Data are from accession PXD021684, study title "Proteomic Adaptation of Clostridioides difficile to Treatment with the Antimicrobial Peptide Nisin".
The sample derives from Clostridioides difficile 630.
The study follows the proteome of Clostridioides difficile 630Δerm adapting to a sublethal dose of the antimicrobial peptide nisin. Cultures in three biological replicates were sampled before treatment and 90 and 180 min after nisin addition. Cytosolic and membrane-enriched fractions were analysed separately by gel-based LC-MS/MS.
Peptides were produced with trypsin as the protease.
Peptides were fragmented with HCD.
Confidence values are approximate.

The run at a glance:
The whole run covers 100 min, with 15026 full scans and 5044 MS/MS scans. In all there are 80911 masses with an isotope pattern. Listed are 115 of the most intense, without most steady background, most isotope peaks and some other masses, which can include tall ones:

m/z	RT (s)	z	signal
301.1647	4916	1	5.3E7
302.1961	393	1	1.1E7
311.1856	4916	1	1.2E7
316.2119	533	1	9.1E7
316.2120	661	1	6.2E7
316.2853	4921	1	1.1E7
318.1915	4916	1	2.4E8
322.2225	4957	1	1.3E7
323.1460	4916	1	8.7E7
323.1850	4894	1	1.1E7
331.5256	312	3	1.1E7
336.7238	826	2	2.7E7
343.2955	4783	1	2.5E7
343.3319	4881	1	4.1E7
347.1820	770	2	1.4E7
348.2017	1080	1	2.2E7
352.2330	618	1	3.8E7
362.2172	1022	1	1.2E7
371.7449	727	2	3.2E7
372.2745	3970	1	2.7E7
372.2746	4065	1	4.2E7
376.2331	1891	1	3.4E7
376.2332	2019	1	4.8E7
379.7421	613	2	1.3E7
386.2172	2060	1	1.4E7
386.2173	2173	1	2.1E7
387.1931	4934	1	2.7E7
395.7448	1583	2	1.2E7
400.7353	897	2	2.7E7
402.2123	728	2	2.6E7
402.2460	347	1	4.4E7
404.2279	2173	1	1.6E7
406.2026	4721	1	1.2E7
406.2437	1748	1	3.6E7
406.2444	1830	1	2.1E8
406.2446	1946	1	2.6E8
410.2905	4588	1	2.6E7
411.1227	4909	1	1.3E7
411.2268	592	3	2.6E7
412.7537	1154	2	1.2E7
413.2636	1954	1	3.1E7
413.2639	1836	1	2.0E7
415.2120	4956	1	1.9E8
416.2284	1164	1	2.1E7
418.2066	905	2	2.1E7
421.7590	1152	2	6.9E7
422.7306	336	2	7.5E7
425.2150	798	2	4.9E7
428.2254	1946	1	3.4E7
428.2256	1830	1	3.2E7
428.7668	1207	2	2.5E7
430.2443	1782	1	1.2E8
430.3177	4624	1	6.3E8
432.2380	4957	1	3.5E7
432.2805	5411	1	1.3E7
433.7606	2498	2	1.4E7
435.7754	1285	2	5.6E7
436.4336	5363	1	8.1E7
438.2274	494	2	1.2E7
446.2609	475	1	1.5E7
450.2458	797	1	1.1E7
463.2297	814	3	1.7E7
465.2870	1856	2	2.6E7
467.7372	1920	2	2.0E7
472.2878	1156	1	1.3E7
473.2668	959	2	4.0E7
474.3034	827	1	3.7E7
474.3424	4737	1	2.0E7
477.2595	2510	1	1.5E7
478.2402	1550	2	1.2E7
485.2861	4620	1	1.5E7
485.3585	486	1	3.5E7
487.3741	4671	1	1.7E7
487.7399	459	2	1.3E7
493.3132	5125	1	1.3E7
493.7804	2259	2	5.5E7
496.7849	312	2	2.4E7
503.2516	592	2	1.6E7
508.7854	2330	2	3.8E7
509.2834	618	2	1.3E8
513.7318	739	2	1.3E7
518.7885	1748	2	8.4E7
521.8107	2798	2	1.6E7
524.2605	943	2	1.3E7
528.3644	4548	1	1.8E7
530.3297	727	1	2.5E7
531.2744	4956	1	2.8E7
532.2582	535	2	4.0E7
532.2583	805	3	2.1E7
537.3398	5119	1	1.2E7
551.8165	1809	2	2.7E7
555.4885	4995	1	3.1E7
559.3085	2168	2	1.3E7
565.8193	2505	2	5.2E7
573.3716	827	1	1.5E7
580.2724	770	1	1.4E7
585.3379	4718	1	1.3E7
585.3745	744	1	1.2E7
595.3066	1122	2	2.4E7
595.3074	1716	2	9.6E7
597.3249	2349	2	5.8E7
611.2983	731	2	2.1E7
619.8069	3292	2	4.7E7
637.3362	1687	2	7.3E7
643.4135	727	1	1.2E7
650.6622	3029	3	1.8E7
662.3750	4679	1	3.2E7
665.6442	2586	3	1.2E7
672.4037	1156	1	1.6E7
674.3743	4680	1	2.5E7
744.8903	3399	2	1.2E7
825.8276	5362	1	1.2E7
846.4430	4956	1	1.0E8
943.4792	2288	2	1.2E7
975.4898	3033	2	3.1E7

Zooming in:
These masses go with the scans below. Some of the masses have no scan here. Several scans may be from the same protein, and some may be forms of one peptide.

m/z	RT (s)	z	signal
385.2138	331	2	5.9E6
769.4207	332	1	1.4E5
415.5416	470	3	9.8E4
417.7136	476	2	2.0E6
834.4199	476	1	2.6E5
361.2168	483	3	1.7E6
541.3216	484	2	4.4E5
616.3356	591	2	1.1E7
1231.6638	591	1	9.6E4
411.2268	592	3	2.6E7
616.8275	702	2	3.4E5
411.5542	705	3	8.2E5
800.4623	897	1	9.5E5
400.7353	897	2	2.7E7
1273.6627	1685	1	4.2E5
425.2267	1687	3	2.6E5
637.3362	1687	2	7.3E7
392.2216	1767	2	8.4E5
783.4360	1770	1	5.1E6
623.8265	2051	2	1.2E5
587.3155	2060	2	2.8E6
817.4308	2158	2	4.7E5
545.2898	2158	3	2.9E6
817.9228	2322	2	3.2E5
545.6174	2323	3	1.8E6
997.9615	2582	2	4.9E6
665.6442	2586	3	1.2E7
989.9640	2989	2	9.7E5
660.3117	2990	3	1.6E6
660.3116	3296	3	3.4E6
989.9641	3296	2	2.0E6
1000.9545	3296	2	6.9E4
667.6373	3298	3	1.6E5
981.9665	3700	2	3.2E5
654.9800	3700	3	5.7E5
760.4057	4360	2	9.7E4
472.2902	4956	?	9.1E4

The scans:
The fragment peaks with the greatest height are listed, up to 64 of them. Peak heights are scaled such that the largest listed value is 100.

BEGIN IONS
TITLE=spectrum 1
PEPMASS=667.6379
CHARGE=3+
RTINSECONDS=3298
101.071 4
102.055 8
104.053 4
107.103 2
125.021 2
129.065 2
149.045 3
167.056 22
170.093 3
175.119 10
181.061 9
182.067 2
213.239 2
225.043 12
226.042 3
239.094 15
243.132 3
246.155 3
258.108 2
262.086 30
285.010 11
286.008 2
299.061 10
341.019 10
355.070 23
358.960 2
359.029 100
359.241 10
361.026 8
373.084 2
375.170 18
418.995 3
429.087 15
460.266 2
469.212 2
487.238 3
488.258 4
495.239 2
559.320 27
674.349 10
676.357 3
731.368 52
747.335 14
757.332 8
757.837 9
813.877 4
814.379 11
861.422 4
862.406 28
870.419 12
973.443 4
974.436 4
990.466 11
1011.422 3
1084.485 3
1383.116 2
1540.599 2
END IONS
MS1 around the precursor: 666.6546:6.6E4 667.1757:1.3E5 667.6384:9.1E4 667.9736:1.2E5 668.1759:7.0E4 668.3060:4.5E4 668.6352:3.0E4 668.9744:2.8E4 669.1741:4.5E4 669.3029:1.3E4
Candidate sequences:
  NM[+15.9949]LLGSDLEQMGDAELAR with a sodium ion in place of a proton (+21.982 Da) (unlocalised): 90%
Source protein: Magnesium-transporting ATPase, P-type 1 (mgtA, Q180M0)
Identified fragments:
- y1, 175.119
- y2, 246.155
- y3, 359.241
- y5, 559.320
- y6, 674.349
- y7, 731.368
- y8, 862.406
- y9, 990.466
- y14²⁺, 757.332
- y15²⁺, 813.877
- y16²⁺, 870.419
- b2, 262.086
- b3, 375.170
- b4, 488.258
- b7, 747.335
- y9-NH3, 973.443
- internal-EL, 243.132
- immonium Q, 101.071
- immonium E, 102.055
- immonium M, 104.053
- y14²⁺ isotope, 757.837

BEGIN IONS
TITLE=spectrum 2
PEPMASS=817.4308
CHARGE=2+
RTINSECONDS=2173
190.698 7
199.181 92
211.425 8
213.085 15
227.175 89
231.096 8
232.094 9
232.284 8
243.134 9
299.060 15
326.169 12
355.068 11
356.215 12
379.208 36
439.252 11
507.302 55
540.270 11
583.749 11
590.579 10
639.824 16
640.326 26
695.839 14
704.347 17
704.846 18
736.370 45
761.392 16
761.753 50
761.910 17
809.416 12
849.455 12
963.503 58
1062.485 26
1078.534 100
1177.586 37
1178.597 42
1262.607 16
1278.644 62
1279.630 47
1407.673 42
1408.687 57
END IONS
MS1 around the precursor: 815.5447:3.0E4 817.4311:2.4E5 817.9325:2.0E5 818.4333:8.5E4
Candidate sequences:
  ILETVDNLNDKGFR: 99%
Source protein: Magnesium-transporting ATPase, P-type 1 (mgtA, Q180M0)
Identified fragments:
- y3, 379.208
- y4, 507.302
- y6, 736.370
- y7, 849.455
- y8, 963.503
- y9, 1078.534
- y10, 1177.586
- y11, 1278.644
- y11²⁺, 639.824
- y12, 1407.673
- y12²⁺, 704.347
- b2, 227.175
- b3, 356.215
- y12-NH3²⁺, 695.839
- b4-H2O, 439.252
- a2, 199.181
- internal-ET-H2O, 213.085
- internal-ET, 231.096
- internal-LE, 243.134
- y12²⁺ isotope, 704.846
- y10 isotope, 1178.597
- y12 isotope, 1408.687

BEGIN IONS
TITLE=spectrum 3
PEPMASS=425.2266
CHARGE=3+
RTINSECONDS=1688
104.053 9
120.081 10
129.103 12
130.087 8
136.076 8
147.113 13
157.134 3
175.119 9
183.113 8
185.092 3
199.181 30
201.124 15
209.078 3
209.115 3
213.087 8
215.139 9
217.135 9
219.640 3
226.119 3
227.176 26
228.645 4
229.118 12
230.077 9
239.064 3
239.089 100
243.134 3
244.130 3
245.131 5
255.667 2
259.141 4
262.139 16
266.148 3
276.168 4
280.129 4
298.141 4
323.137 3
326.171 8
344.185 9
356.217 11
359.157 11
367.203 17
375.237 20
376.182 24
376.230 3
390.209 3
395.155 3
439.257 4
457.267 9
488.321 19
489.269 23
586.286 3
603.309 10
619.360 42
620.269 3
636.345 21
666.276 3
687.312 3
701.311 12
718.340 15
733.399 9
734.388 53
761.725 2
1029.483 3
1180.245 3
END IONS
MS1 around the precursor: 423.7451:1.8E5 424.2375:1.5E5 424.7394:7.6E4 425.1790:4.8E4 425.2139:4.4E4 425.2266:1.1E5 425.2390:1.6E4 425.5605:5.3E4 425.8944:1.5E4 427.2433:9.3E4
Compared with scan 2, this peptide measures about 360.19 Da lighter. Shared peaks include that scan's b2 and b3. Shifted by that mass: scan 2's y4 to 147.113 (y1 here), y6 to 376.182 (y3 here), y7 to 489.269 (y4 here), y8 to 603.309 (y5 here), y9 to 718.340 (y6 here).
Candidate sequences:
  ILETVDNLNDK: 99%
Source protein: Magnesium-transporting ATPase, P-type 1 (mgtA, Q180M0)
Identified fragments:
- y1, 147.113
- y2, 262.139
- y3, 376.182
- y4, 489.269
- y5, 603.309
- y6, 718.340
- b2, 227.176
- b3, 356.217
- b4, 457.267
- y1-H2O, 129.103
- y1-NH3, 130.087
- y2-H2O, 244.130
- y3-NH3, 359.157
- y5-NH3, 586.286
- y6-NH3, 701.311
- y9-H2O, 1029.483
- b4-H2O, 439.257
- a2, 199.181
- internal-LET-H2O, 326.171
- internal-LET, 344.185

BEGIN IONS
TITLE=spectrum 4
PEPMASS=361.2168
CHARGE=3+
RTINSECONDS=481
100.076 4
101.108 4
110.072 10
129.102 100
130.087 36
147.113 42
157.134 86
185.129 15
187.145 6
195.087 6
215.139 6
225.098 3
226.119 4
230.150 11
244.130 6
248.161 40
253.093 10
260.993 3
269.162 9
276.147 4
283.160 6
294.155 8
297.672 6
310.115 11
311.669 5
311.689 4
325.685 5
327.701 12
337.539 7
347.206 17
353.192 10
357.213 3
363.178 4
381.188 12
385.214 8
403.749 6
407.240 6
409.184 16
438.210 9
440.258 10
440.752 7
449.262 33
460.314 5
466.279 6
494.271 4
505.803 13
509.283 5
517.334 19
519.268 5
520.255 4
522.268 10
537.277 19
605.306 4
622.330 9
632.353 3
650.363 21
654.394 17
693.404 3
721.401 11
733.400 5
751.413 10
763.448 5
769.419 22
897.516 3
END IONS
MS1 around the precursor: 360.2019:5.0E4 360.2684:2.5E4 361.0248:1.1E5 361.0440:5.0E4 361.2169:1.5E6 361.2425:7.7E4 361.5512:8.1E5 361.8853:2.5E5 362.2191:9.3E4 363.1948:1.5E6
Candidate sequences:
  ALKDHGVITK: 99%
Source protein: Magnesium-transporting ATPase, P-type 1 (mgtA, Q180M0)
Identified fragments:
- y1, 147.113
- y2, 248.161
- y4, 460.314
- y5, 517.334
- y6, 654.394
- y6²⁺, 327.701
- y7, 769.419
- y7²⁺, 385.214
- y8, 897.516
- y8²⁺, 449.262
- y9²⁺, 505.803
- y9³⁺, 337.539
- b2, 185.129
- b5²⁺, 283.160
- b6, 622.330
- b6²⁺, 311.669
- b7, 721.401
- y1-H2O, 129.102
- y1-NH3, 130.087
- y2-H2O, 230.150
- y7-H2O, 751.413
- y8-H2O²⁺, 440.258
- y8-NH3²⁺, 440.752
- b6-NH3, 605.306
- a2, 157.134
- a7, 693.404
- internal-IT-CO, 187.145
- internal-HG, 195.087
- internal-IT, 215.139
- internal-DH-CO, 225.098
- internal-KD, 244.130
- internal-DH, 253.093
- internal-HGV, 294.155
- internal-DHG, 310.115
- internal-LKD, 357.213
- internal-KDH, 381.188
- internal-HGVI, 407.240
- internal-DHGV, 409.184
- internal-KDHG, 438.210
- internal-LKDH, 494.271
- immonium K, 101.108
- immonium H, 110.072

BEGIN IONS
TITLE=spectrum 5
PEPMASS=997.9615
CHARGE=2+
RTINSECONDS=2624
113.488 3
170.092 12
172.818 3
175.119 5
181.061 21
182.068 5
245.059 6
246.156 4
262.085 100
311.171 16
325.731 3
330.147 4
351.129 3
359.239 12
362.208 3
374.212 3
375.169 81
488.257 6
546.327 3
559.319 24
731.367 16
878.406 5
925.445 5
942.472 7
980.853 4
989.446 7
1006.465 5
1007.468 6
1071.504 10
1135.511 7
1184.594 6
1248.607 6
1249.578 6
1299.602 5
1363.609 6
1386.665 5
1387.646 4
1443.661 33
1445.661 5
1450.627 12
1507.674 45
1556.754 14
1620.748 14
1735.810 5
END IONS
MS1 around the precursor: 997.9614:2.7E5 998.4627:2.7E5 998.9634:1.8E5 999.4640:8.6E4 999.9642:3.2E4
Against scan 1, this peptide measures about 5.98 Da lighter. The peaks in common include scan 1's b2, b3, b4, y1, y2, y3, y5 and y7.
Candidate sequences:
  NM[+15.9949]LLGSDLEQM[+15.9949]GDAELAR: 99%
Source protein: Magnesium-transporting ATPase, P-type 1 (mgtA, Q180M0)
Identified fragments:
- y1, 175.119
- y2, 246.156
- y3, 359.239
- y5, 559.319
- y7, 731.367
- y8, 878.406
- y9, 1006.465
- y10, 1135.511
- y11, 1248.607
- y12, 1363.609
- y13, 1450.627
- y14, 1507.674
- y15, 1620.748
- b2, 262.085
- b3, 375.169
- b4, 488.257
- b9, 989.446
- y10-CH4SO, 1071.504
- y11-CH4SO, 1184.594
- y14-CH4SO, 1443.661
- y15-CH4SO, 1556.754
- b2-NH3, 245.059
- b3-CH4SO, 311.171
- internal-M[+15.9949]LL, 374.212
- y9 isotope, 1007.468

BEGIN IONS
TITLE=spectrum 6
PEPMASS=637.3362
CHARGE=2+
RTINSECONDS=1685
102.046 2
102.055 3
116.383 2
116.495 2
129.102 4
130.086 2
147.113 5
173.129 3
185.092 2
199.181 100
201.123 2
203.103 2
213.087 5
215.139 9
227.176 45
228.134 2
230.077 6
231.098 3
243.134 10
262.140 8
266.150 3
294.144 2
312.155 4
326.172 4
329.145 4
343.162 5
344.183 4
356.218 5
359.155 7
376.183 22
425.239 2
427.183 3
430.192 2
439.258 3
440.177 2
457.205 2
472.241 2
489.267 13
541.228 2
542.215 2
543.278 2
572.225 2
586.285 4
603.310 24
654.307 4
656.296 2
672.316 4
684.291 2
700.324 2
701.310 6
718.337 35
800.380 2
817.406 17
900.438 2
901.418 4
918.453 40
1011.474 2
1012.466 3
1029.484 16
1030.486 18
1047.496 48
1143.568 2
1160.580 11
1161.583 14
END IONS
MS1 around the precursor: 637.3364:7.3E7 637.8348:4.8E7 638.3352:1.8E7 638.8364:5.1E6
Same neutral mass as scan 3, in a different charge state and at about the same time. Shared peaks include that scan's b2, b3, y1, y2, y3, y4, y5 and y6.
Candidate sequences:
  ILETVDNLNDK: 99%
Source protein: Magnesium-transporting ATPase, P-type 1 (mgtA, Q180M0)
Identified fragments:
- y1, 147.113
- y2, 262.140
- y3, 376.183
- y4, 489.267
- y5, 603.310
- y6, 718.337
- y7, 817.406
- y8, 918.453
- y9, 1047.496
- y10, 1160.580
- b2, 227.176
- b3, 356.218
- y1-H2O, 129.102
- y1-NH3, 130.086
- y3-NH3, 359.155
- y4-NH3, 472.241
- y5-NH3, 586.285
- y6-H2O, 700.324
- y6-NH3, 701.310
- y7-NH3, 800.380
- y8-H2O, 900.438
- y9-H2O, 1029.484
- b4-H2O, 439.258
- a2, 199.181
- internal-TV-CO, 173.129
- internal-TV, 201.123
- internal-ET-CO, 203.103
- internal-ET-H2O, 213.087
- internal-LE-CO, 215.139
- internal-NL, 228.134
- internal-DN, 230.077
- internal-ET, 231.098
- internal-LE, 243.134
- internal-LET-H2O, 326.172
- internal-VDN, 329.145
- internal-DNL, 343.162
- internal-LET, 344.183
- internal-TVDN, 430.192
- internal-DNLN, 457.205
- immonium E, 102.055
- y9-H2O isotope, 1030.486
- y10 isotope, 1161.583

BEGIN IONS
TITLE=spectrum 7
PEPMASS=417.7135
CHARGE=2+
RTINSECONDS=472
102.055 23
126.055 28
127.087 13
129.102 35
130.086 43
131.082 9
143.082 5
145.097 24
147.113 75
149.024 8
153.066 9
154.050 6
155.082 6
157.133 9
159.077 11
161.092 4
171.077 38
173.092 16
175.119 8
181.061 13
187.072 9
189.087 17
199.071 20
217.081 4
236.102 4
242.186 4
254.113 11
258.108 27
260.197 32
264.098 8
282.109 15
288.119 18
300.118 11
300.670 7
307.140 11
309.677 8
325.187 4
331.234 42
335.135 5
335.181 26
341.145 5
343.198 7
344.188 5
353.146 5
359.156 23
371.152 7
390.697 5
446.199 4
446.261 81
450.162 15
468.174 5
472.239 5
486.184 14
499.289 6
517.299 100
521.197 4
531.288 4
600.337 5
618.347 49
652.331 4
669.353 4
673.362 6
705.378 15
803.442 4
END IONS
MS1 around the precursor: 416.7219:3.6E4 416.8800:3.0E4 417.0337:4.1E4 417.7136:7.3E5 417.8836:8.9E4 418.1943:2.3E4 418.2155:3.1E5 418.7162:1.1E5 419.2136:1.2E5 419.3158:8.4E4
Candidate sequences:
  ESTADAIK: 99%
Source protein: Magnesium-transporting ATPase, P-type 1 (mgtA, Q180M0)
Identified fragments:
- y1, 147.113
- y2, 260.197
- y3, 331.234
- y4, 446.261
- y5, 517.299
- y6, 618.347
- y6²⁺, 309.677
- y7, 705.378
- b2, 217.081
- y1-H2O, 129.102
- y1-NH3, 130.086
- y2-H2O, 242.186
- y5-H2O, 499.289
- y6-H2O, 600.337
- y6-H2O²⁺, 300.670
- y7-H2O²⁺, 344.188
- b2-H2O, 199.071
- b3-H2O, 300.118
- b4-H2O, 371.152
- b5-H2O, 486.184
- a1, 102.055
- a2, 189.087
- internal-TA-CO, 145.097
- internal-TA-H2O, 155.082
- internal-AD-CO, 159.077
- internal-TA, 173.092
- internal-AD, 187.072
- internal-ADA, 258.108
- internal-TAD, 288.119
- internal-TADA, 359.156

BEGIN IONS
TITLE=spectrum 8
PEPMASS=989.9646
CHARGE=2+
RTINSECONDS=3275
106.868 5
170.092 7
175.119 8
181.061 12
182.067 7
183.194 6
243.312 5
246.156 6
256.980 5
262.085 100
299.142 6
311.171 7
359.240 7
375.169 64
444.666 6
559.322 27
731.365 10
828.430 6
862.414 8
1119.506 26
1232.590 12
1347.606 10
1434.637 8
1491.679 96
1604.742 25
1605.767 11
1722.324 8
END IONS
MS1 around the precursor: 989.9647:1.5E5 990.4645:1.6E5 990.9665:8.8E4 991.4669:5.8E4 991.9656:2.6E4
Compared with scan 5, the neutral mass is about 15.99 Da lighter. Shared peaks include that scan's b2, b3, y1, y2, y3, y5 and y7. Moved by the same mass: scan 5's y8 to 862.414, y10 to 1119.506, y11 to 1232.590, y12 to 1347.606, y13 to 1434.637.
Candidate sequences:
  NM[+15.9949]LLGSDLEQMGDAELAR: 99%
Source protein: Magnesium-transporting ATPase, P-type 1 (mgtA, Q180M0)
Identified fragments:
- y1, 175.119
- y2, 246.156
- y3, 359.240
- y5, 559.322
- y7, 731.365
- y8, 862.414
- y10, 1119.506
- y11, 1232.590
- y12, 1347.606
- y13, 1434.637
- y14, 1491.679
- y15, 1604.742
- b2, 262.085
- b3, 375.169
- b3-CH4SO, 311.171

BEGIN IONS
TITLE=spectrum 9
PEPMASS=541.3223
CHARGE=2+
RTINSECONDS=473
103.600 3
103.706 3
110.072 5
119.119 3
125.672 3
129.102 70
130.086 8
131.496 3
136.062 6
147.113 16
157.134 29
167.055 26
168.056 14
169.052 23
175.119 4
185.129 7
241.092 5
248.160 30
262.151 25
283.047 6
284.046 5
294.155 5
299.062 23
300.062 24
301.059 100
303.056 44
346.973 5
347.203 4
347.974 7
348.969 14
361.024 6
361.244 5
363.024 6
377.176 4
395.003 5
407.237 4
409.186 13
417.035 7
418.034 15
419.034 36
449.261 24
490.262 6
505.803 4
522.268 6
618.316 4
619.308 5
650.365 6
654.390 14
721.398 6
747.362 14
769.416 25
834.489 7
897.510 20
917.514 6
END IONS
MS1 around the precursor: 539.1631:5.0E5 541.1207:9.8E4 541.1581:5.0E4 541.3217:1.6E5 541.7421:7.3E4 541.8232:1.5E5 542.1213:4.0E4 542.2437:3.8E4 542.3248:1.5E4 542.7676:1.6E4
Same neutral mass as scan 4, in a different charge state and at about the same time. The peaks in common include scan 4's b7, y1, y2, y6, y7, y8, y8²⁺ and y9²⁺.
Candidate sequences:
  ALKDHGVITK: 99%
Source protein: Magnesium-transporting ATPase, P-type 1 (mgtA, Q180M0)
Identified fragments:
- y1, 147.113
- y2, 248.160
- y3, 361.244
- y6, 654.390
- y7, 769.416
- y8, 897.510
- y8²⁺, 449.261
- y9²⁺, 505.803
- b2, 185.129
- b7, 721.398
- b8, 834.489
- y1-H2O, 129.102
- y1-NH3, 130.086
- b9-H2O, 917.514
- a2, 157.134
- internal-HGV, 294.155
- internal-HGVI, 407.237
- internal-DHGV, 409.186
- immonium H, 110.072

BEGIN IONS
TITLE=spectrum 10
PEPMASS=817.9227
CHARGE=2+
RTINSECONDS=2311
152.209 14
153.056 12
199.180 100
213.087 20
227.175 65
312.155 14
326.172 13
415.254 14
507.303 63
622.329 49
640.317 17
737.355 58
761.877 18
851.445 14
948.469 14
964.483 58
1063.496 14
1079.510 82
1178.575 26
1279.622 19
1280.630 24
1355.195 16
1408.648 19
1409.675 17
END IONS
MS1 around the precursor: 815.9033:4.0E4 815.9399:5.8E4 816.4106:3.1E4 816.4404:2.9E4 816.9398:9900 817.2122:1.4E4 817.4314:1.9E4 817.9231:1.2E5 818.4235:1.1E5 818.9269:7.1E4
Compared with scan 2, this peptide measures about 0.98 Da heavier. Shared peaks include scan 2's b2 and y4. Shifted by that mass: scan 2's y6 to 737.355, y8 to 964.483, y9 to 1079.510, y10 to 1178.575, y11 to 1279.622.
Candidate sequences:
  ILETVDNLN[+0.9840]DKGFR: 99%
Source protein: Magnesium-transporting ATPase, P-type 1 (mgtA, Q180M0)
Identified fragments:
- y4, 507.303
- y5, 622.329
- y6, 737.355
- y8, 964.483
- y9, 1079.510
- y10, 1178.575
- y11, 1279.622
- y11²⁺, 640.317
- b2, 227.175
- a2, 199.180
- y11 isotope, 1280.630

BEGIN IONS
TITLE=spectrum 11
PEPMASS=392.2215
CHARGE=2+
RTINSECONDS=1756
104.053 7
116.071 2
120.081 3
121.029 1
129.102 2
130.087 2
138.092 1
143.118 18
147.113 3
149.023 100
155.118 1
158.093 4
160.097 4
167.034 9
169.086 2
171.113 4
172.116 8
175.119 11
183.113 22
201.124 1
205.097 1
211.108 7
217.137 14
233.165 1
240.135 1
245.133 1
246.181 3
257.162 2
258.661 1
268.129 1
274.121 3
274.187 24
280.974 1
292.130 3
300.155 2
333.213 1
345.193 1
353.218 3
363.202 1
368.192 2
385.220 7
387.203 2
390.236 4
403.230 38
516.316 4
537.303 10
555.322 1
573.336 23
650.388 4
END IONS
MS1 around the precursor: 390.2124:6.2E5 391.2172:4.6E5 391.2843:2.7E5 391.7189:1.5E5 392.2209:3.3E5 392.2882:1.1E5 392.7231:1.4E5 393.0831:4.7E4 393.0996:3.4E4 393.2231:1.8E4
Candidate sequences:
  [-17.0265]-QVGLEVR: 99%
Source protein: Magnesium-transporting ATPase, P-type 1 (mgtA, Q180M0)
Identified fragments:
- y1, 175.119
- y2, 274.187
- y3, 403.230
- y4, 516.316
- y4²⁺, 258.661
- y5, 573.336
- b2, 211.108
- b3, 268.129
- y1-NH3, 158.093
- y2-NH3, 257.162
- y3-H2O, 385.220
- y5-H2O, 555.322
- b4-H2O, 363.202
- a2, 183.113
- a3, 240.135
- internal-GLE, 300.155

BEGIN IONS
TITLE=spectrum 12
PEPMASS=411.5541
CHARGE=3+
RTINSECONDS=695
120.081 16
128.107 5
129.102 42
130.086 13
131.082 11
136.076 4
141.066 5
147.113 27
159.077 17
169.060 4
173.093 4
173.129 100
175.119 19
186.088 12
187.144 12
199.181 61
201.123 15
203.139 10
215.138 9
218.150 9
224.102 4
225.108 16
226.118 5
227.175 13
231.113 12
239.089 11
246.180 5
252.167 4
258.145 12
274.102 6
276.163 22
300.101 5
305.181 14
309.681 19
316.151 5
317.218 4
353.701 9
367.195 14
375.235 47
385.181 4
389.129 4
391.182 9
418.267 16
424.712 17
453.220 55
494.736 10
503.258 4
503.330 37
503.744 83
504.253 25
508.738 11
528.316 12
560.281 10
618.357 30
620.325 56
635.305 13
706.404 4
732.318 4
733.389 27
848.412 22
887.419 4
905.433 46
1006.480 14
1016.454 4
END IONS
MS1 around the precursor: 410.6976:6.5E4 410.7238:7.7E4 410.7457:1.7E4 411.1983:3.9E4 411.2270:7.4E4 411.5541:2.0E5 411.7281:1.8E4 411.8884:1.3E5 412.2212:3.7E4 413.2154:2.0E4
Candidate sequences:
  ILTGDN[+0.9840]DKVTR: 99%
Source protein: Magnesium-transporting ATPase, P-type 1 (mgtA, Q180M0)
Identified fragments:
- y1, 175.119
- y2, 276.163
- y3, 375.235
- y4, 503.330
- y4²⁺, 252.167
- y5, 618.357
- y5²⁺, 309.681
- y6, 733.389
- y6²⁺, 367.195
- y7, 848.412
- y7²⁺, 424.712
- y8, 905.433
- y8²⁺, 453.220
- y9, 1006.480
- y9²⁺, 503.744
- y10²⁺, 560.281
- b2, 227.175
- y8-H2O, 887.419
- y9-H2O²⁺, 494.736
- a2, 199.181
- internal-TG-CO, 131.082
- internal-TG-H2O, 141.066
- internal-TG, 159.077
- internal-VT-CO, 173.129
- internal-LT-CO, 187.144
- internal-VT, 201.123
- internal-LT, 215.138
- internal-TGD, 274.102
- internal-TGDN[+0.9840], 389.129

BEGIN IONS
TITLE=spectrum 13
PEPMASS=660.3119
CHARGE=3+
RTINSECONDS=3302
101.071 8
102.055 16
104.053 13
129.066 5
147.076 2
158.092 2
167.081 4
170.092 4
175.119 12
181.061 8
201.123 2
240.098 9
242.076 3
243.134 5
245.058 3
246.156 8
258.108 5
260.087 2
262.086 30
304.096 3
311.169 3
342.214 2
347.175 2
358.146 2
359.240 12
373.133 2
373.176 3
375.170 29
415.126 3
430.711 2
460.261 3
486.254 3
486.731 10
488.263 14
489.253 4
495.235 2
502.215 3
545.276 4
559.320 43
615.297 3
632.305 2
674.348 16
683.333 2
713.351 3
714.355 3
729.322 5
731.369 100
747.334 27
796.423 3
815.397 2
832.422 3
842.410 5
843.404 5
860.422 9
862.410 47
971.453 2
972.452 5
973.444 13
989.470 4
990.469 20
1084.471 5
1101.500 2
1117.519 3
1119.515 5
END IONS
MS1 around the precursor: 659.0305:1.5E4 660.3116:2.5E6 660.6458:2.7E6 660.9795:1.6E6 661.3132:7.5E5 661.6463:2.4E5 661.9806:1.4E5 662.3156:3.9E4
The same neutral mass as scan 8, at another charge and at about the same time. Recurring here: scan 8's b3, y1, y2, y3, y5, y7, y8 and y10.
Candidate sequences:
  NM[+15.9949]LLGSDLEQMGDAELAR: 99%
Source protein: Magnesium-transporting ATPase, P-type 1 (mgtA, Q180M0)
Identified fragments:
- y1, 175.119
- y2, 246.156
- y3, 359.240
- y5, 559.320
- y6, 674.348
- y7, 731.369
- y8, 862.410
- y9, 990.469
- y10, 1119.515
- b2, 262.086
- b3, 375.170
- b5, 545.276
- b6, 632.305
- b7, 747.334
- b8, 860.422
- b9, 989.470
- b10, 1117.519
- y1-NH3, 158.092
- y3-NH3, 342.214
- y9-NH3, 973.444
- y9-H2O²⁺, 486.731
- y10-H2O, 1101.500
- b2-NH3, 245.058
- b3-CH4SO, 311.169
- b3-NH3, 358.146
- b7-CH4SO, 683.333
- b7-H2O, 729.322
- b8-CH4SO, 796.423
- b8-H2O, 842.410
- b9-H2O, 971.453
- a3, 347.175
- a8, 832.422
- internal-EQ-H2O, 240.098
- internal-GSD-H2O, 242.076
- internal-LE, 243.134
- internal-EQ, 258.108
- internal-GSD, 260.087
- internal-MGD, 304.096
- internal-GDAE, 373.133
- immonium Q, 101.071
- immonium E, 102.055
- immonium M, 104.053

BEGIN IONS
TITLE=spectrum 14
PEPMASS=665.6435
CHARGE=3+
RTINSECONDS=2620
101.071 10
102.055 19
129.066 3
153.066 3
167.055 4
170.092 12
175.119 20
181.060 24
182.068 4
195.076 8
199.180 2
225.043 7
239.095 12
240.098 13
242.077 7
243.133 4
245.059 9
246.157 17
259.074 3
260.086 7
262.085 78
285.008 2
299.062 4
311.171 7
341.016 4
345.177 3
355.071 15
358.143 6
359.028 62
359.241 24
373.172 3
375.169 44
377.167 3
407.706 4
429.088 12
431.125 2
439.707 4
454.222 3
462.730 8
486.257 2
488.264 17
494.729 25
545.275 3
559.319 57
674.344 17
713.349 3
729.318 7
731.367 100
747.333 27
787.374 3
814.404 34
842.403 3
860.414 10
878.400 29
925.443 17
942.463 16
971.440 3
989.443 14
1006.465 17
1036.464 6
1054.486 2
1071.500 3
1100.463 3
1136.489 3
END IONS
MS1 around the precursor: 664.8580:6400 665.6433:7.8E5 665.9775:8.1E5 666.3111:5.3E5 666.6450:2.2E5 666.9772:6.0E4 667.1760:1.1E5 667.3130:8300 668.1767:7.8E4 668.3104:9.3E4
Same neutral mass as scan 5, at another charge and at about the same time. Recurring here: scan 5's b9, y1, y2, y3, y5, y7, y8 and y9.
Candidate sequences:
  NM[+15.9949]LLGSDLEQM[+15.9949]GDAELAR: 99%
Source protein: Magnesium-transporting ATPase, P-type 1 (mgtA, Q180M0)
Identified fragments:
- y1, 175.119
- y2, 246.157
- y3, 359.241
- y5, 559.319
- y6, 674.344
- y7, 731.367
- y8, 878.400
- y8²⁺, 439.707
- y9, 1006.465
- b2, 262.085
- b3, 375.169
- b5, 545.275
- b7, 747.333
- b8, 860.414
- b9, 989.443
- y7-H2O, 713.349
- y8-CH4SO, 814.404
- y8-CH4SO²⁺, 407.706
- y9-CH4SO, 942.463
- y9-H2O²⁺, 494.729
- y10-CH4SO, 1071.500
- b2-NH3, 245.059
- b3-CH4SO, 311.171
- b3-NH3, 358.143
- b7-H2O, 729.318
- b8-H2O, 842.403
- b9-H2O, 971.440
- internal-GSD-H2O, 242.077
- internal-LE, 243.133
- internal-GSD, 260.086
- internal-LGSD, 373.172
- immonium Q, 101.071
- immonium E, 102.055

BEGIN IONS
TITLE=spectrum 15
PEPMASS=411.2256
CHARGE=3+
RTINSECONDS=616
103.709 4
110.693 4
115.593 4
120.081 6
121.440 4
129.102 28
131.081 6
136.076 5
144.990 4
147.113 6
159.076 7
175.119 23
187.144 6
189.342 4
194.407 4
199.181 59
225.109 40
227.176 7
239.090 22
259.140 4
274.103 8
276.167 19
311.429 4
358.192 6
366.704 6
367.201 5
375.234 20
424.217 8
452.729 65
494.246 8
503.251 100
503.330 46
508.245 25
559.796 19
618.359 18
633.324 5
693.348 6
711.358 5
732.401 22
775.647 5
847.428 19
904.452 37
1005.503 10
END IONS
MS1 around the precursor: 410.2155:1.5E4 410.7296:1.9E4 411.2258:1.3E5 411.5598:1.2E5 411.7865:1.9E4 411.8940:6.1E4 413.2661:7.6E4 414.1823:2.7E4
Relative to scan 12, the neutral mass is about 0.99 Da lighter. Recurring here: scan 12's b2, y1, y2, y3, y4 and y5. Moved by the same mass, divided by the ion's charge: that scan's y6 to 732.401, y6²⁺ to 366.704, y7 to 847.428, y7²⁺ to 424.217, y8 to 904.452.
Candidate sequences:
  ILTGDNDKVTR: 99%
Source protein: Magnesium-transporting ATPase, P-type 1 (mgtA, Q180M0)
Identified fragments:
- y1, 175.119
- y2, 276.167
- y3, 375.234
- y4, 503.330
- y5, 618.359
- y6, 732.401
- y6²⁺, 366.704
- y7, 847.428
- y7²⁺, 424.217
- y8, 904.452
- y8²⁺, 452.729
- y9, 1005.503
- y9²⁺, 503.251
- y10²⁺, 559.796
- b2, 227.176
- y2-NH3, 259.140
- y6-NH3²⁺, 358.192
- y9-H2O²⁺, 494.246
- a2, 199.181
- internal-TG-CO, 131.081
- internal-TG, 159.076
- internal-TGD, 274.103

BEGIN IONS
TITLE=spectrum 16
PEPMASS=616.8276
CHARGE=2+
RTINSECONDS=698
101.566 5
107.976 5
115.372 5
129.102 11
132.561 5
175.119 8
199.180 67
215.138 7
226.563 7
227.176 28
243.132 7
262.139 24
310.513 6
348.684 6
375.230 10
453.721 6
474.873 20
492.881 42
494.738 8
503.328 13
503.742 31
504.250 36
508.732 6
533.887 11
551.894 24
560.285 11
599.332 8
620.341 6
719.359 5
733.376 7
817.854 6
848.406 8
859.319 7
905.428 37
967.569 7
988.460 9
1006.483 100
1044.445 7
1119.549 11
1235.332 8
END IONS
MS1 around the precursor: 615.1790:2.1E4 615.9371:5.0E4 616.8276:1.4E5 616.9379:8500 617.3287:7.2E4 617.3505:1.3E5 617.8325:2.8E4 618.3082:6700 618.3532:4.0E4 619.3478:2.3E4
The same neutral mass as scan 12, at another charge and at about the same time. Recurring here: that scan's y3, y4, y6, y7, y8, y9, y9²⁺ and y10²⁺.
Candidate sequences:
  ILTGDN[+0.9840]DKVTR: 95%
Source protein: Magnesium-transporting ATPase, P-type 1 (mgtA, Q180M0)
Identified fragments:
- y1, 175.119
- y3, 375.230
- y4, 503.328
- y6, 733.376
- y7, 848.406
- y8, 905.428
- y9, 1006.483
- y9²⁺, 503.742
- y10, 1119.549
- y10²⁺, 560.285
- b2, 227.176
- y9-H2O, 988.460
- y9-H2O²⁺, 494.738
- a2, 199.180
- internal-LT, 215.138

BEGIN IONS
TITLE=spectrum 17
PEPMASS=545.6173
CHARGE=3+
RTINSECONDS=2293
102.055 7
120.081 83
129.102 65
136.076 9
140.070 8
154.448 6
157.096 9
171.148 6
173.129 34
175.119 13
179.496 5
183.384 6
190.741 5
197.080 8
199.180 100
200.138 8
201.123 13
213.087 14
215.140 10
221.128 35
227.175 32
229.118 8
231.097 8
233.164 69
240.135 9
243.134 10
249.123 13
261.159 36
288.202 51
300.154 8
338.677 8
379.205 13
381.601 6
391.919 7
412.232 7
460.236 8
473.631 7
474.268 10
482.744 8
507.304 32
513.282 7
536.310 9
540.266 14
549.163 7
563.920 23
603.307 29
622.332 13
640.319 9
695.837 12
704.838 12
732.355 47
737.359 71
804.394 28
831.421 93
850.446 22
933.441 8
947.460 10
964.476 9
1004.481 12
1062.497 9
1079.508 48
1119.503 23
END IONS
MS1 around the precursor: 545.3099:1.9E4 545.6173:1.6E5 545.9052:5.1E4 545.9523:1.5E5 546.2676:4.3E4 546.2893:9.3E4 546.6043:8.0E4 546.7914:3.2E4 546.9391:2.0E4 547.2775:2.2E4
Same neutral mass as scan 10, at another charge and at about the same time. Shared peaks include that scan's b2, y4, y5, y6, y8, y9 and y11²⁺.
Candidate sequences:
  ILETVDNLN[+0.9840]DKGFR: 99%
Source protein: Magnesium-transporting ATPase, P-type 1 (mgtA, Q180M0)
Identified fragments:
- y1, 175.119
- y3, 379.205
- y4, 507.304
- y5, 622.332
- y6, 737.359
- y7, 850.446
- y8, 964.476
- y8²⁺, 482.744
- y9, 1079.508
- y9²⁺, 540.266
- y11²⁺, 640.319
- y12²⁺, 704.838
- b2, 227.175
- y8-NH3, 947.460
- y9-NH3, 1062.497
- y12-H2O²⁺, 695.837
- a2, 199.180
- immonium E, 102.055
- immonium F, 120.081

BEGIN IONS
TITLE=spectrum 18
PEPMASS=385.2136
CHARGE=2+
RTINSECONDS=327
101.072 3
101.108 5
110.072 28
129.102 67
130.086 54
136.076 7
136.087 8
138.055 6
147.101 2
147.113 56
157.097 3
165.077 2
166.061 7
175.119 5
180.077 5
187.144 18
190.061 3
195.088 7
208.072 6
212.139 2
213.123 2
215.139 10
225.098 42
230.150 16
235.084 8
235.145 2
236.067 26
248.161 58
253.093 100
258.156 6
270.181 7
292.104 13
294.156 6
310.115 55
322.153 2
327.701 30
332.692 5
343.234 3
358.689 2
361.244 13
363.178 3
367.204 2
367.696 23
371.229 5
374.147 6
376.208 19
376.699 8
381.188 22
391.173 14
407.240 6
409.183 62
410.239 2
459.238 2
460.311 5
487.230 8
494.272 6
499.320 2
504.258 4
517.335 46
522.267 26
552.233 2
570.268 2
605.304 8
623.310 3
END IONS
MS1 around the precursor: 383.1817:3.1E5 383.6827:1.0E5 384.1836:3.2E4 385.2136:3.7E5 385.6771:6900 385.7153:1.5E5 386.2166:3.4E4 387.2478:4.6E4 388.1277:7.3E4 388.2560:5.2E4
Compared with scan 4, the neutral mass is about 312.22 Da lighter. The peaks in common include that scan's y1, y2, y4, y5 and y6²⁺. Moved by the same mass: scan 4's b6 to 310.115 (b3 here), b7 to 409.183 (b4 here).
Candidate sequences:
  DHGVITK: 99%
Source protein: Magnesium-transporting ATPase, P-type 1 (mgtA, Q180M0)
Identified fragments:
- y1, 147.113
- y2, 248.161
- y3, 361.244
- y4, 460.311
- y5, 517.335
- y6²⁺, 327.701
- b2, 253.093
- b3, 310.115
- b4, 409.183
- b5, 522.267
- b6, 623.310
- y1-H2O, 129.102
- y1-NH3, 130.086
- y2-H2O, 230.150
- y3-H2O, 343.234
- y5-H2O, 499.320
- b2-H2O, 235.084
- b3-H2O, 292.104
- b4-H2O, 391.173
- b5-H2O, 504.258
- b6-H2O, 605.304
- a2, 225.098
- a4, 381.188
- a5, 494.272
- precursor-H2O²⁺, 376.208
- precursor-NH3²⁺, 376.699
- internal-GV, 157.097
- internal-IT-CO, 187.144
- internal-HG, 195.088
- internal-IT, 215.139
- internal-GVI, 270.181
- internal-HGV, 294.156
- internal-GVIT, 371.229
- internal-HGVI, 407.240
- immonium K, 101.108
- immonium H, 110.072

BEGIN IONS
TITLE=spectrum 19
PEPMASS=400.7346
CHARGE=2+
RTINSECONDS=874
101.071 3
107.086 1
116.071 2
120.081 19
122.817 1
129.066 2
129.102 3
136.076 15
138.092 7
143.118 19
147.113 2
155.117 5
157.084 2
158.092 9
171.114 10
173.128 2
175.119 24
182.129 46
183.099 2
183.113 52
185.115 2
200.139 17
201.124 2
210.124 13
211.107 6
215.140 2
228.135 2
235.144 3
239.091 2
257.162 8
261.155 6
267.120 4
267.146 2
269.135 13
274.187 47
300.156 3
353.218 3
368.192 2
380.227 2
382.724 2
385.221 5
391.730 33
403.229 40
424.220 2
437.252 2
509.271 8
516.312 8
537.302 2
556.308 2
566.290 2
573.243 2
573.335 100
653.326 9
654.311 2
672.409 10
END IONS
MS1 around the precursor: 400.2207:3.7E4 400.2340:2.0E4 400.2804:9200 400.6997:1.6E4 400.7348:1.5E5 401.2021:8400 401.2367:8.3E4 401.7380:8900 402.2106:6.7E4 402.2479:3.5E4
Relative to scan 11, this peptide measures about 17.03 Da heavier. Shared peaks include that scan's y1, y2, y3, y4 and y5. Moved by the same mass: that scan's b2 to 228.135.
Candidate sequences:
  QVGLEVR: 99%
Source protein: Magnesium-transporting ATPase, P-type 1 (mgtA, Q180M0)
Identified fragments:
- y1, 175.119
- y2, 274.187
- y3, 403.229
- y4, 516.312
- y5, 573.335
- y6, 672.409
- b2, 228.135
- y1-NH3, 158.092
- y3-H2O, 385.221
- y5-NH3, 556.308
- b2-H2O, 210.124
- b2-NH3, 211.107
- b3-H2O, 267.146
- b4-H2O, 380.227
- b5-H2O, 509.271
- a1, 101.071
- a2, 200.139
- a3, 257.162
- precursor-H2O²⁺, 391.730
- internal-GL-CO, 143.118
- internal-GL, 171.114
- internal-GLE, 300.156

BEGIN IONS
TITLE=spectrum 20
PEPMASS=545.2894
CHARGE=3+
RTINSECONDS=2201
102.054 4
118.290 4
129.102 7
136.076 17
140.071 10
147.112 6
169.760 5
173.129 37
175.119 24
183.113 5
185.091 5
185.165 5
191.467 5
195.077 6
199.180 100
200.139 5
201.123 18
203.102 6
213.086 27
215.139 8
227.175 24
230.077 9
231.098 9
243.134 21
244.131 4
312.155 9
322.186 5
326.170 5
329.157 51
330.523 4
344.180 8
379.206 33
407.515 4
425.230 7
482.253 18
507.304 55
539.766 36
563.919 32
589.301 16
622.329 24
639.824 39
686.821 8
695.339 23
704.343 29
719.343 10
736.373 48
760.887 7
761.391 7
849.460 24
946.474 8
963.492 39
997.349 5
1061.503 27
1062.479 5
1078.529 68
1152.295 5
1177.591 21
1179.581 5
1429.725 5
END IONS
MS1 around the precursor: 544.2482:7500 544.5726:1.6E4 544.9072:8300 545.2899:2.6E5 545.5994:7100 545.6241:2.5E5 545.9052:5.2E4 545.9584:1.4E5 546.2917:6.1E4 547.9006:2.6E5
Same neutral mass as scan 2, at another charge and at about the same time. The peaks in common include that scan's y4, y6, y7, y8, y9, y10, y11²⁺ and y12²⁺.
Candidate sequences:
  ILETVDNLNDKGFR: 99%
Source protein: Magnesium-transporting ATPase, P-type 1 (mgtA, Q180M0)
Identified fragments:
- y1, 175.119
- y2, 322.186
- y3, 379.206
- y4, 507.304
- y5, 622.329
- y6, 736.373
- y7, 849.460
- y7²⁺, 425.230
- y8, 963.492
- y8²⁺, 482.253
- y9, 1078.529
- y9²⁺, 539.766
- y10, 1177.591
- y10²⁺, 589.301
- y11²⁺, 639.824
- y12²⁺, 704.343
- y13²⁺, 760.887
- b2, 227.175
- y6-NH3, 719.343
- y8-NH3, 946.474
- y9-NH3, 1061.503
- y12-H2O²⁺, 695.339
- a2, 199.180
- internal-TV-CO, 173.129
- internal-TV-H2O, 183.113
- internal-TV, 201.123
- internal-ET-CO, 203.102
- internal-ET-H2O, 213.086
- internal-LE-CO, 215.139
- internal-DN, 230.077
- internal-ET, 231.098
- internal-LE, 243.134
- internal-DK, 244.131
- internal-LET-H2O, 326.170
- internal-LET, 344.180
- immonium E, 102.054
- y13²⁺ isotope, 761.391

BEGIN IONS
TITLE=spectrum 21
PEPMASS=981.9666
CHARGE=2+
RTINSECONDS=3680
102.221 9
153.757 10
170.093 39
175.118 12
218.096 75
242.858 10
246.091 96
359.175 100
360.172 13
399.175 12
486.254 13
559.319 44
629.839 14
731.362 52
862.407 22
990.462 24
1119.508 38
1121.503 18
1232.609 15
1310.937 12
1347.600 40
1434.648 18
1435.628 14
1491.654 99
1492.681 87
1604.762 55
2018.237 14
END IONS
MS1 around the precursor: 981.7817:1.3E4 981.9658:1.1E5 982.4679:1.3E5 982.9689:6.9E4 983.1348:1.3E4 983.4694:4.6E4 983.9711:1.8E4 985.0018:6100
Compared with scan 13, this peptide measures about 16.00 Da lighter. Recurring here: scan 13's y1, y5, y7, y8, y9 and y10. Shifted by that mass: that scan's b2 to 246.091, b3 to 359.175.
Candidate sequences:
  NMLLGSDLEQMGDAELAR: 99%
Source protein: Magnesium-transporting ATPase, P-type 1 (mgtA, Q180M0)
Identified fragments:
- y1, 175.118
- y5, 559.319
- y7, 731.362
- y8, 862.407
- y9, 990.462
- y10, 1119.508
- y11, 1232.609
- y12, 1347.600
- y13, 1434.648
- y14, 1491.654
- y15, 1604.762
- b2, 246.091
- b3, 359.175
- a2, 218.096

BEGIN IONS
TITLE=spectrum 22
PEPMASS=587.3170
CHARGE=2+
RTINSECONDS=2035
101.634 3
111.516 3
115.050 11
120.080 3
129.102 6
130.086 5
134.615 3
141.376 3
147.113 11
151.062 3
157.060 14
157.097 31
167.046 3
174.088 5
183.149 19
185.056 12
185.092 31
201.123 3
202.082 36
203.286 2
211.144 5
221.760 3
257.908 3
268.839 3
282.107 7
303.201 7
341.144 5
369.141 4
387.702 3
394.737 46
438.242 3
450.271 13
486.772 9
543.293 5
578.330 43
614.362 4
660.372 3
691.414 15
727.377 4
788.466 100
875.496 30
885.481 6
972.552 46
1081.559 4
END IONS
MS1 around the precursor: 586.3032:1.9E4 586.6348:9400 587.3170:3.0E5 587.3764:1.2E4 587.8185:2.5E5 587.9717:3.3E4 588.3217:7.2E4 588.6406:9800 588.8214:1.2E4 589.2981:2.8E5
Candidate sequences:
  SNPSPIGAFGVK: 99%
Source protein: Magnesium-transporting ATPase, P-type 1 (mgtA, Q180M0)
Identified fragments:
- y1, 147.113
- y3, 303.201
- y4, 450.271
- y6, 578.330
- y7, 691.414
- y8, 788.466
- y8²⁺, 394.737
- y9, 875.496
- y10, 972.552
- b2, 202.082
- y1-H2O, 129.102
- y1-NH3, 130.086
- b2-NH3, 185.056
- b3-NH3, 282.107
- b4-NH3, 369.141
- a2, 174.088
- internal-GV, 157.097
- internal-PI-CO, 183.149
- internal-PS, 185.092
- internal-PI, 211.144
- internal-PIGAFG, 543.293
- immonium F, 120.080

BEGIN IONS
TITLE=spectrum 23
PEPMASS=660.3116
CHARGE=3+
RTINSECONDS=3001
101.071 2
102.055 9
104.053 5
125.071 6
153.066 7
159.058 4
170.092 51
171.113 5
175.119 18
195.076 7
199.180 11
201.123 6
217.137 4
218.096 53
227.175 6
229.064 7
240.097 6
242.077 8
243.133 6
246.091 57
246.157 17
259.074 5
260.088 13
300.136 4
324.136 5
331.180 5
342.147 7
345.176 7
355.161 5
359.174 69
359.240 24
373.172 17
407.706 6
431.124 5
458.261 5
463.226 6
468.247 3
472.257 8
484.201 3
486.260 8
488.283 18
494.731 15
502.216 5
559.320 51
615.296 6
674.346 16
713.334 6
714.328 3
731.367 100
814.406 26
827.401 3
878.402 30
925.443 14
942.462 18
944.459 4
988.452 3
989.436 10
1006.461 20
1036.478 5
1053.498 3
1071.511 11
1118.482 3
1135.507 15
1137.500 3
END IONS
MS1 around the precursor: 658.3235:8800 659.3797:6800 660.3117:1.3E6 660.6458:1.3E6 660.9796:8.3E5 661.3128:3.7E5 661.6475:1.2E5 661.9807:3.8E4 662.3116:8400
Same precursor as scan 13, but 5 min earlier. A modification may sit on another residue here, which would move the fragments between the two sites. Recurring here: that scan's y1, y2, y3, y5, y6 and y7.
Candidate sequences:
  NMLLGSDLEQM[+15.9949]GDAELAR: 99%
Source protein: Magnesium-transporting ATPase, P-type 1 (mgtA, Q180M0)
Identified fragments:
- y1, 175.119
- y2, 246.157
- y3, 359.240
- y4, 488.283
- y5, 559.320
- y6, 674.346
- y7, 731.367
- y8, 878.402
- y9, 1006.461
- y10, 1135.507
- b2, 246.091
- b3, 359.174
- b4, 472.257
- y8-CH4SO, 814.406
- y9-CH4SO, 942.462
- y9-H2O, 988.452
- y9-NH3, 989.436
- y9-H2O²⁺, 494.731
- y10-CH4SO, 1071.511
- y10-NH3, 1118.482
- b2-NH3, 229.064
- b3-NH3, 342.147
- b7-H2O, 713.334
- b8-NH3, 827.401
- a2, 218.096
- a3, 331.180
- internal-LG, 171.113
- internal-LL-CO, 199.180
- internal-LL, 227.175
- internal-GSD-H2O, 242.077
- internal-LE, 243.133
- internal-GSD, 260.088
- internal-LGSD, 373.172
- immonium Q, 101.071
- immonium E, 102.055
- immonium M, 104.053

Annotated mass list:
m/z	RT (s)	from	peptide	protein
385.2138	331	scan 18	DHGVITK	mgtA
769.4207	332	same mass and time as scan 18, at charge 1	DHGVITK	mgtA
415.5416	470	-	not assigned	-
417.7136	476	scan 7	ESTADAIK	mgtA
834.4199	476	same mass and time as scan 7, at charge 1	ESTADAIK	mgtA
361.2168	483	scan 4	ALKDHGVITK	mgtA
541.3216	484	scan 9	ALKDHGVITK	mgtA
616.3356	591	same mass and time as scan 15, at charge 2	ILTGDNDKVTR	mgtA
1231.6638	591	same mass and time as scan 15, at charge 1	ILTGDNDKVTR	mgtA
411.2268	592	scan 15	ILTGDNDKVTR	mgtA
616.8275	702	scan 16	ILTGDN[+0.9840]DKVTR	mgtA
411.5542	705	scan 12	ILTGDN[+0.9840]DKVTR	mgtA
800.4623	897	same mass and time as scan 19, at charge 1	QVGLEVR	mgtA
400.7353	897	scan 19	QVGLEVR	mgtA
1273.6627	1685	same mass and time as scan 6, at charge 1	ILETVDNLNDK	mgtA
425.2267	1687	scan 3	ILETVDNLNDK	mgtA
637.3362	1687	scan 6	ILETVDNLNDK	mgtA
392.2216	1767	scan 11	[-17.0265]-QVGLEVR	mgtA
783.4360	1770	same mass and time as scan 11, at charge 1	[-17.0265]-QVGLEVR	mgtA
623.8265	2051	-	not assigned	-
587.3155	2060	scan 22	SNPSPIGAFGVK	mgtA
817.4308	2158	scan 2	ILETVDNLNDKGFR	mgtA
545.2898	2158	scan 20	ILETVDNLNDKGFR	mgtA
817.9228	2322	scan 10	ILETVDNLN[+0.9840]DKGFR	mgtA
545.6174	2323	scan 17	ILETVDNLN[+0.9840]DKGFR	mgtA
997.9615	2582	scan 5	NM[+15.9949]LLGSDLEQM[+15.9949]GDAELAR	mgtA
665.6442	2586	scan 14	NM[+15.9949]LLGSDLEQM[+15.9949]GDAELAR	mgtA
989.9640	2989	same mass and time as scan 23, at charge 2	NMLLGSDLEQM[+15.9949]GDAELAR	mgtA
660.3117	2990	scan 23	NMLLGSDLEQM[+15.9949]GDAELAR	mgtA
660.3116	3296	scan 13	NM[+15.9949]LLGSDLEQMGDAELAR	mgtA
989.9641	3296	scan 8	NM[+15.9949]LLGSDLEQMGDAELAR	mgtA
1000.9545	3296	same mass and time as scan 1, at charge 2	NM[+15.9949]LLGSDLEQMGDAELAR, carrying a sodium ion in place of a proton (+21.982 Da) at an undetermined site	mgtA
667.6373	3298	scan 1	NM[+15.9949]LLGSDLEQMGDAELAR, carrying a sodium ion in place of a proton (+21.982 Da) at an undetermined site	mgtA
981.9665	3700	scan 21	NMLLGSDLEQMGDAELAR	mgtA
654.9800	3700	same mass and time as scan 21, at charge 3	NMLLGSDLEQMGDAELAR	mgtA
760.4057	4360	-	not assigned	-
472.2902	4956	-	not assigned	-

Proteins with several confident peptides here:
- Scans 1, 2, 3, 4, 5, 6, 7, 8, 9, 10, 11, 12, 13, 14, 15, 16, 17, 18, 19, 20, 21, 22 and 23: 9 peptides of Magnesium-transporting ATPase, P-type 1 (mgtA, Q180M0). These scans cover residues 497-510, 518-529, 548-576 and 581-605 of its 921 residues.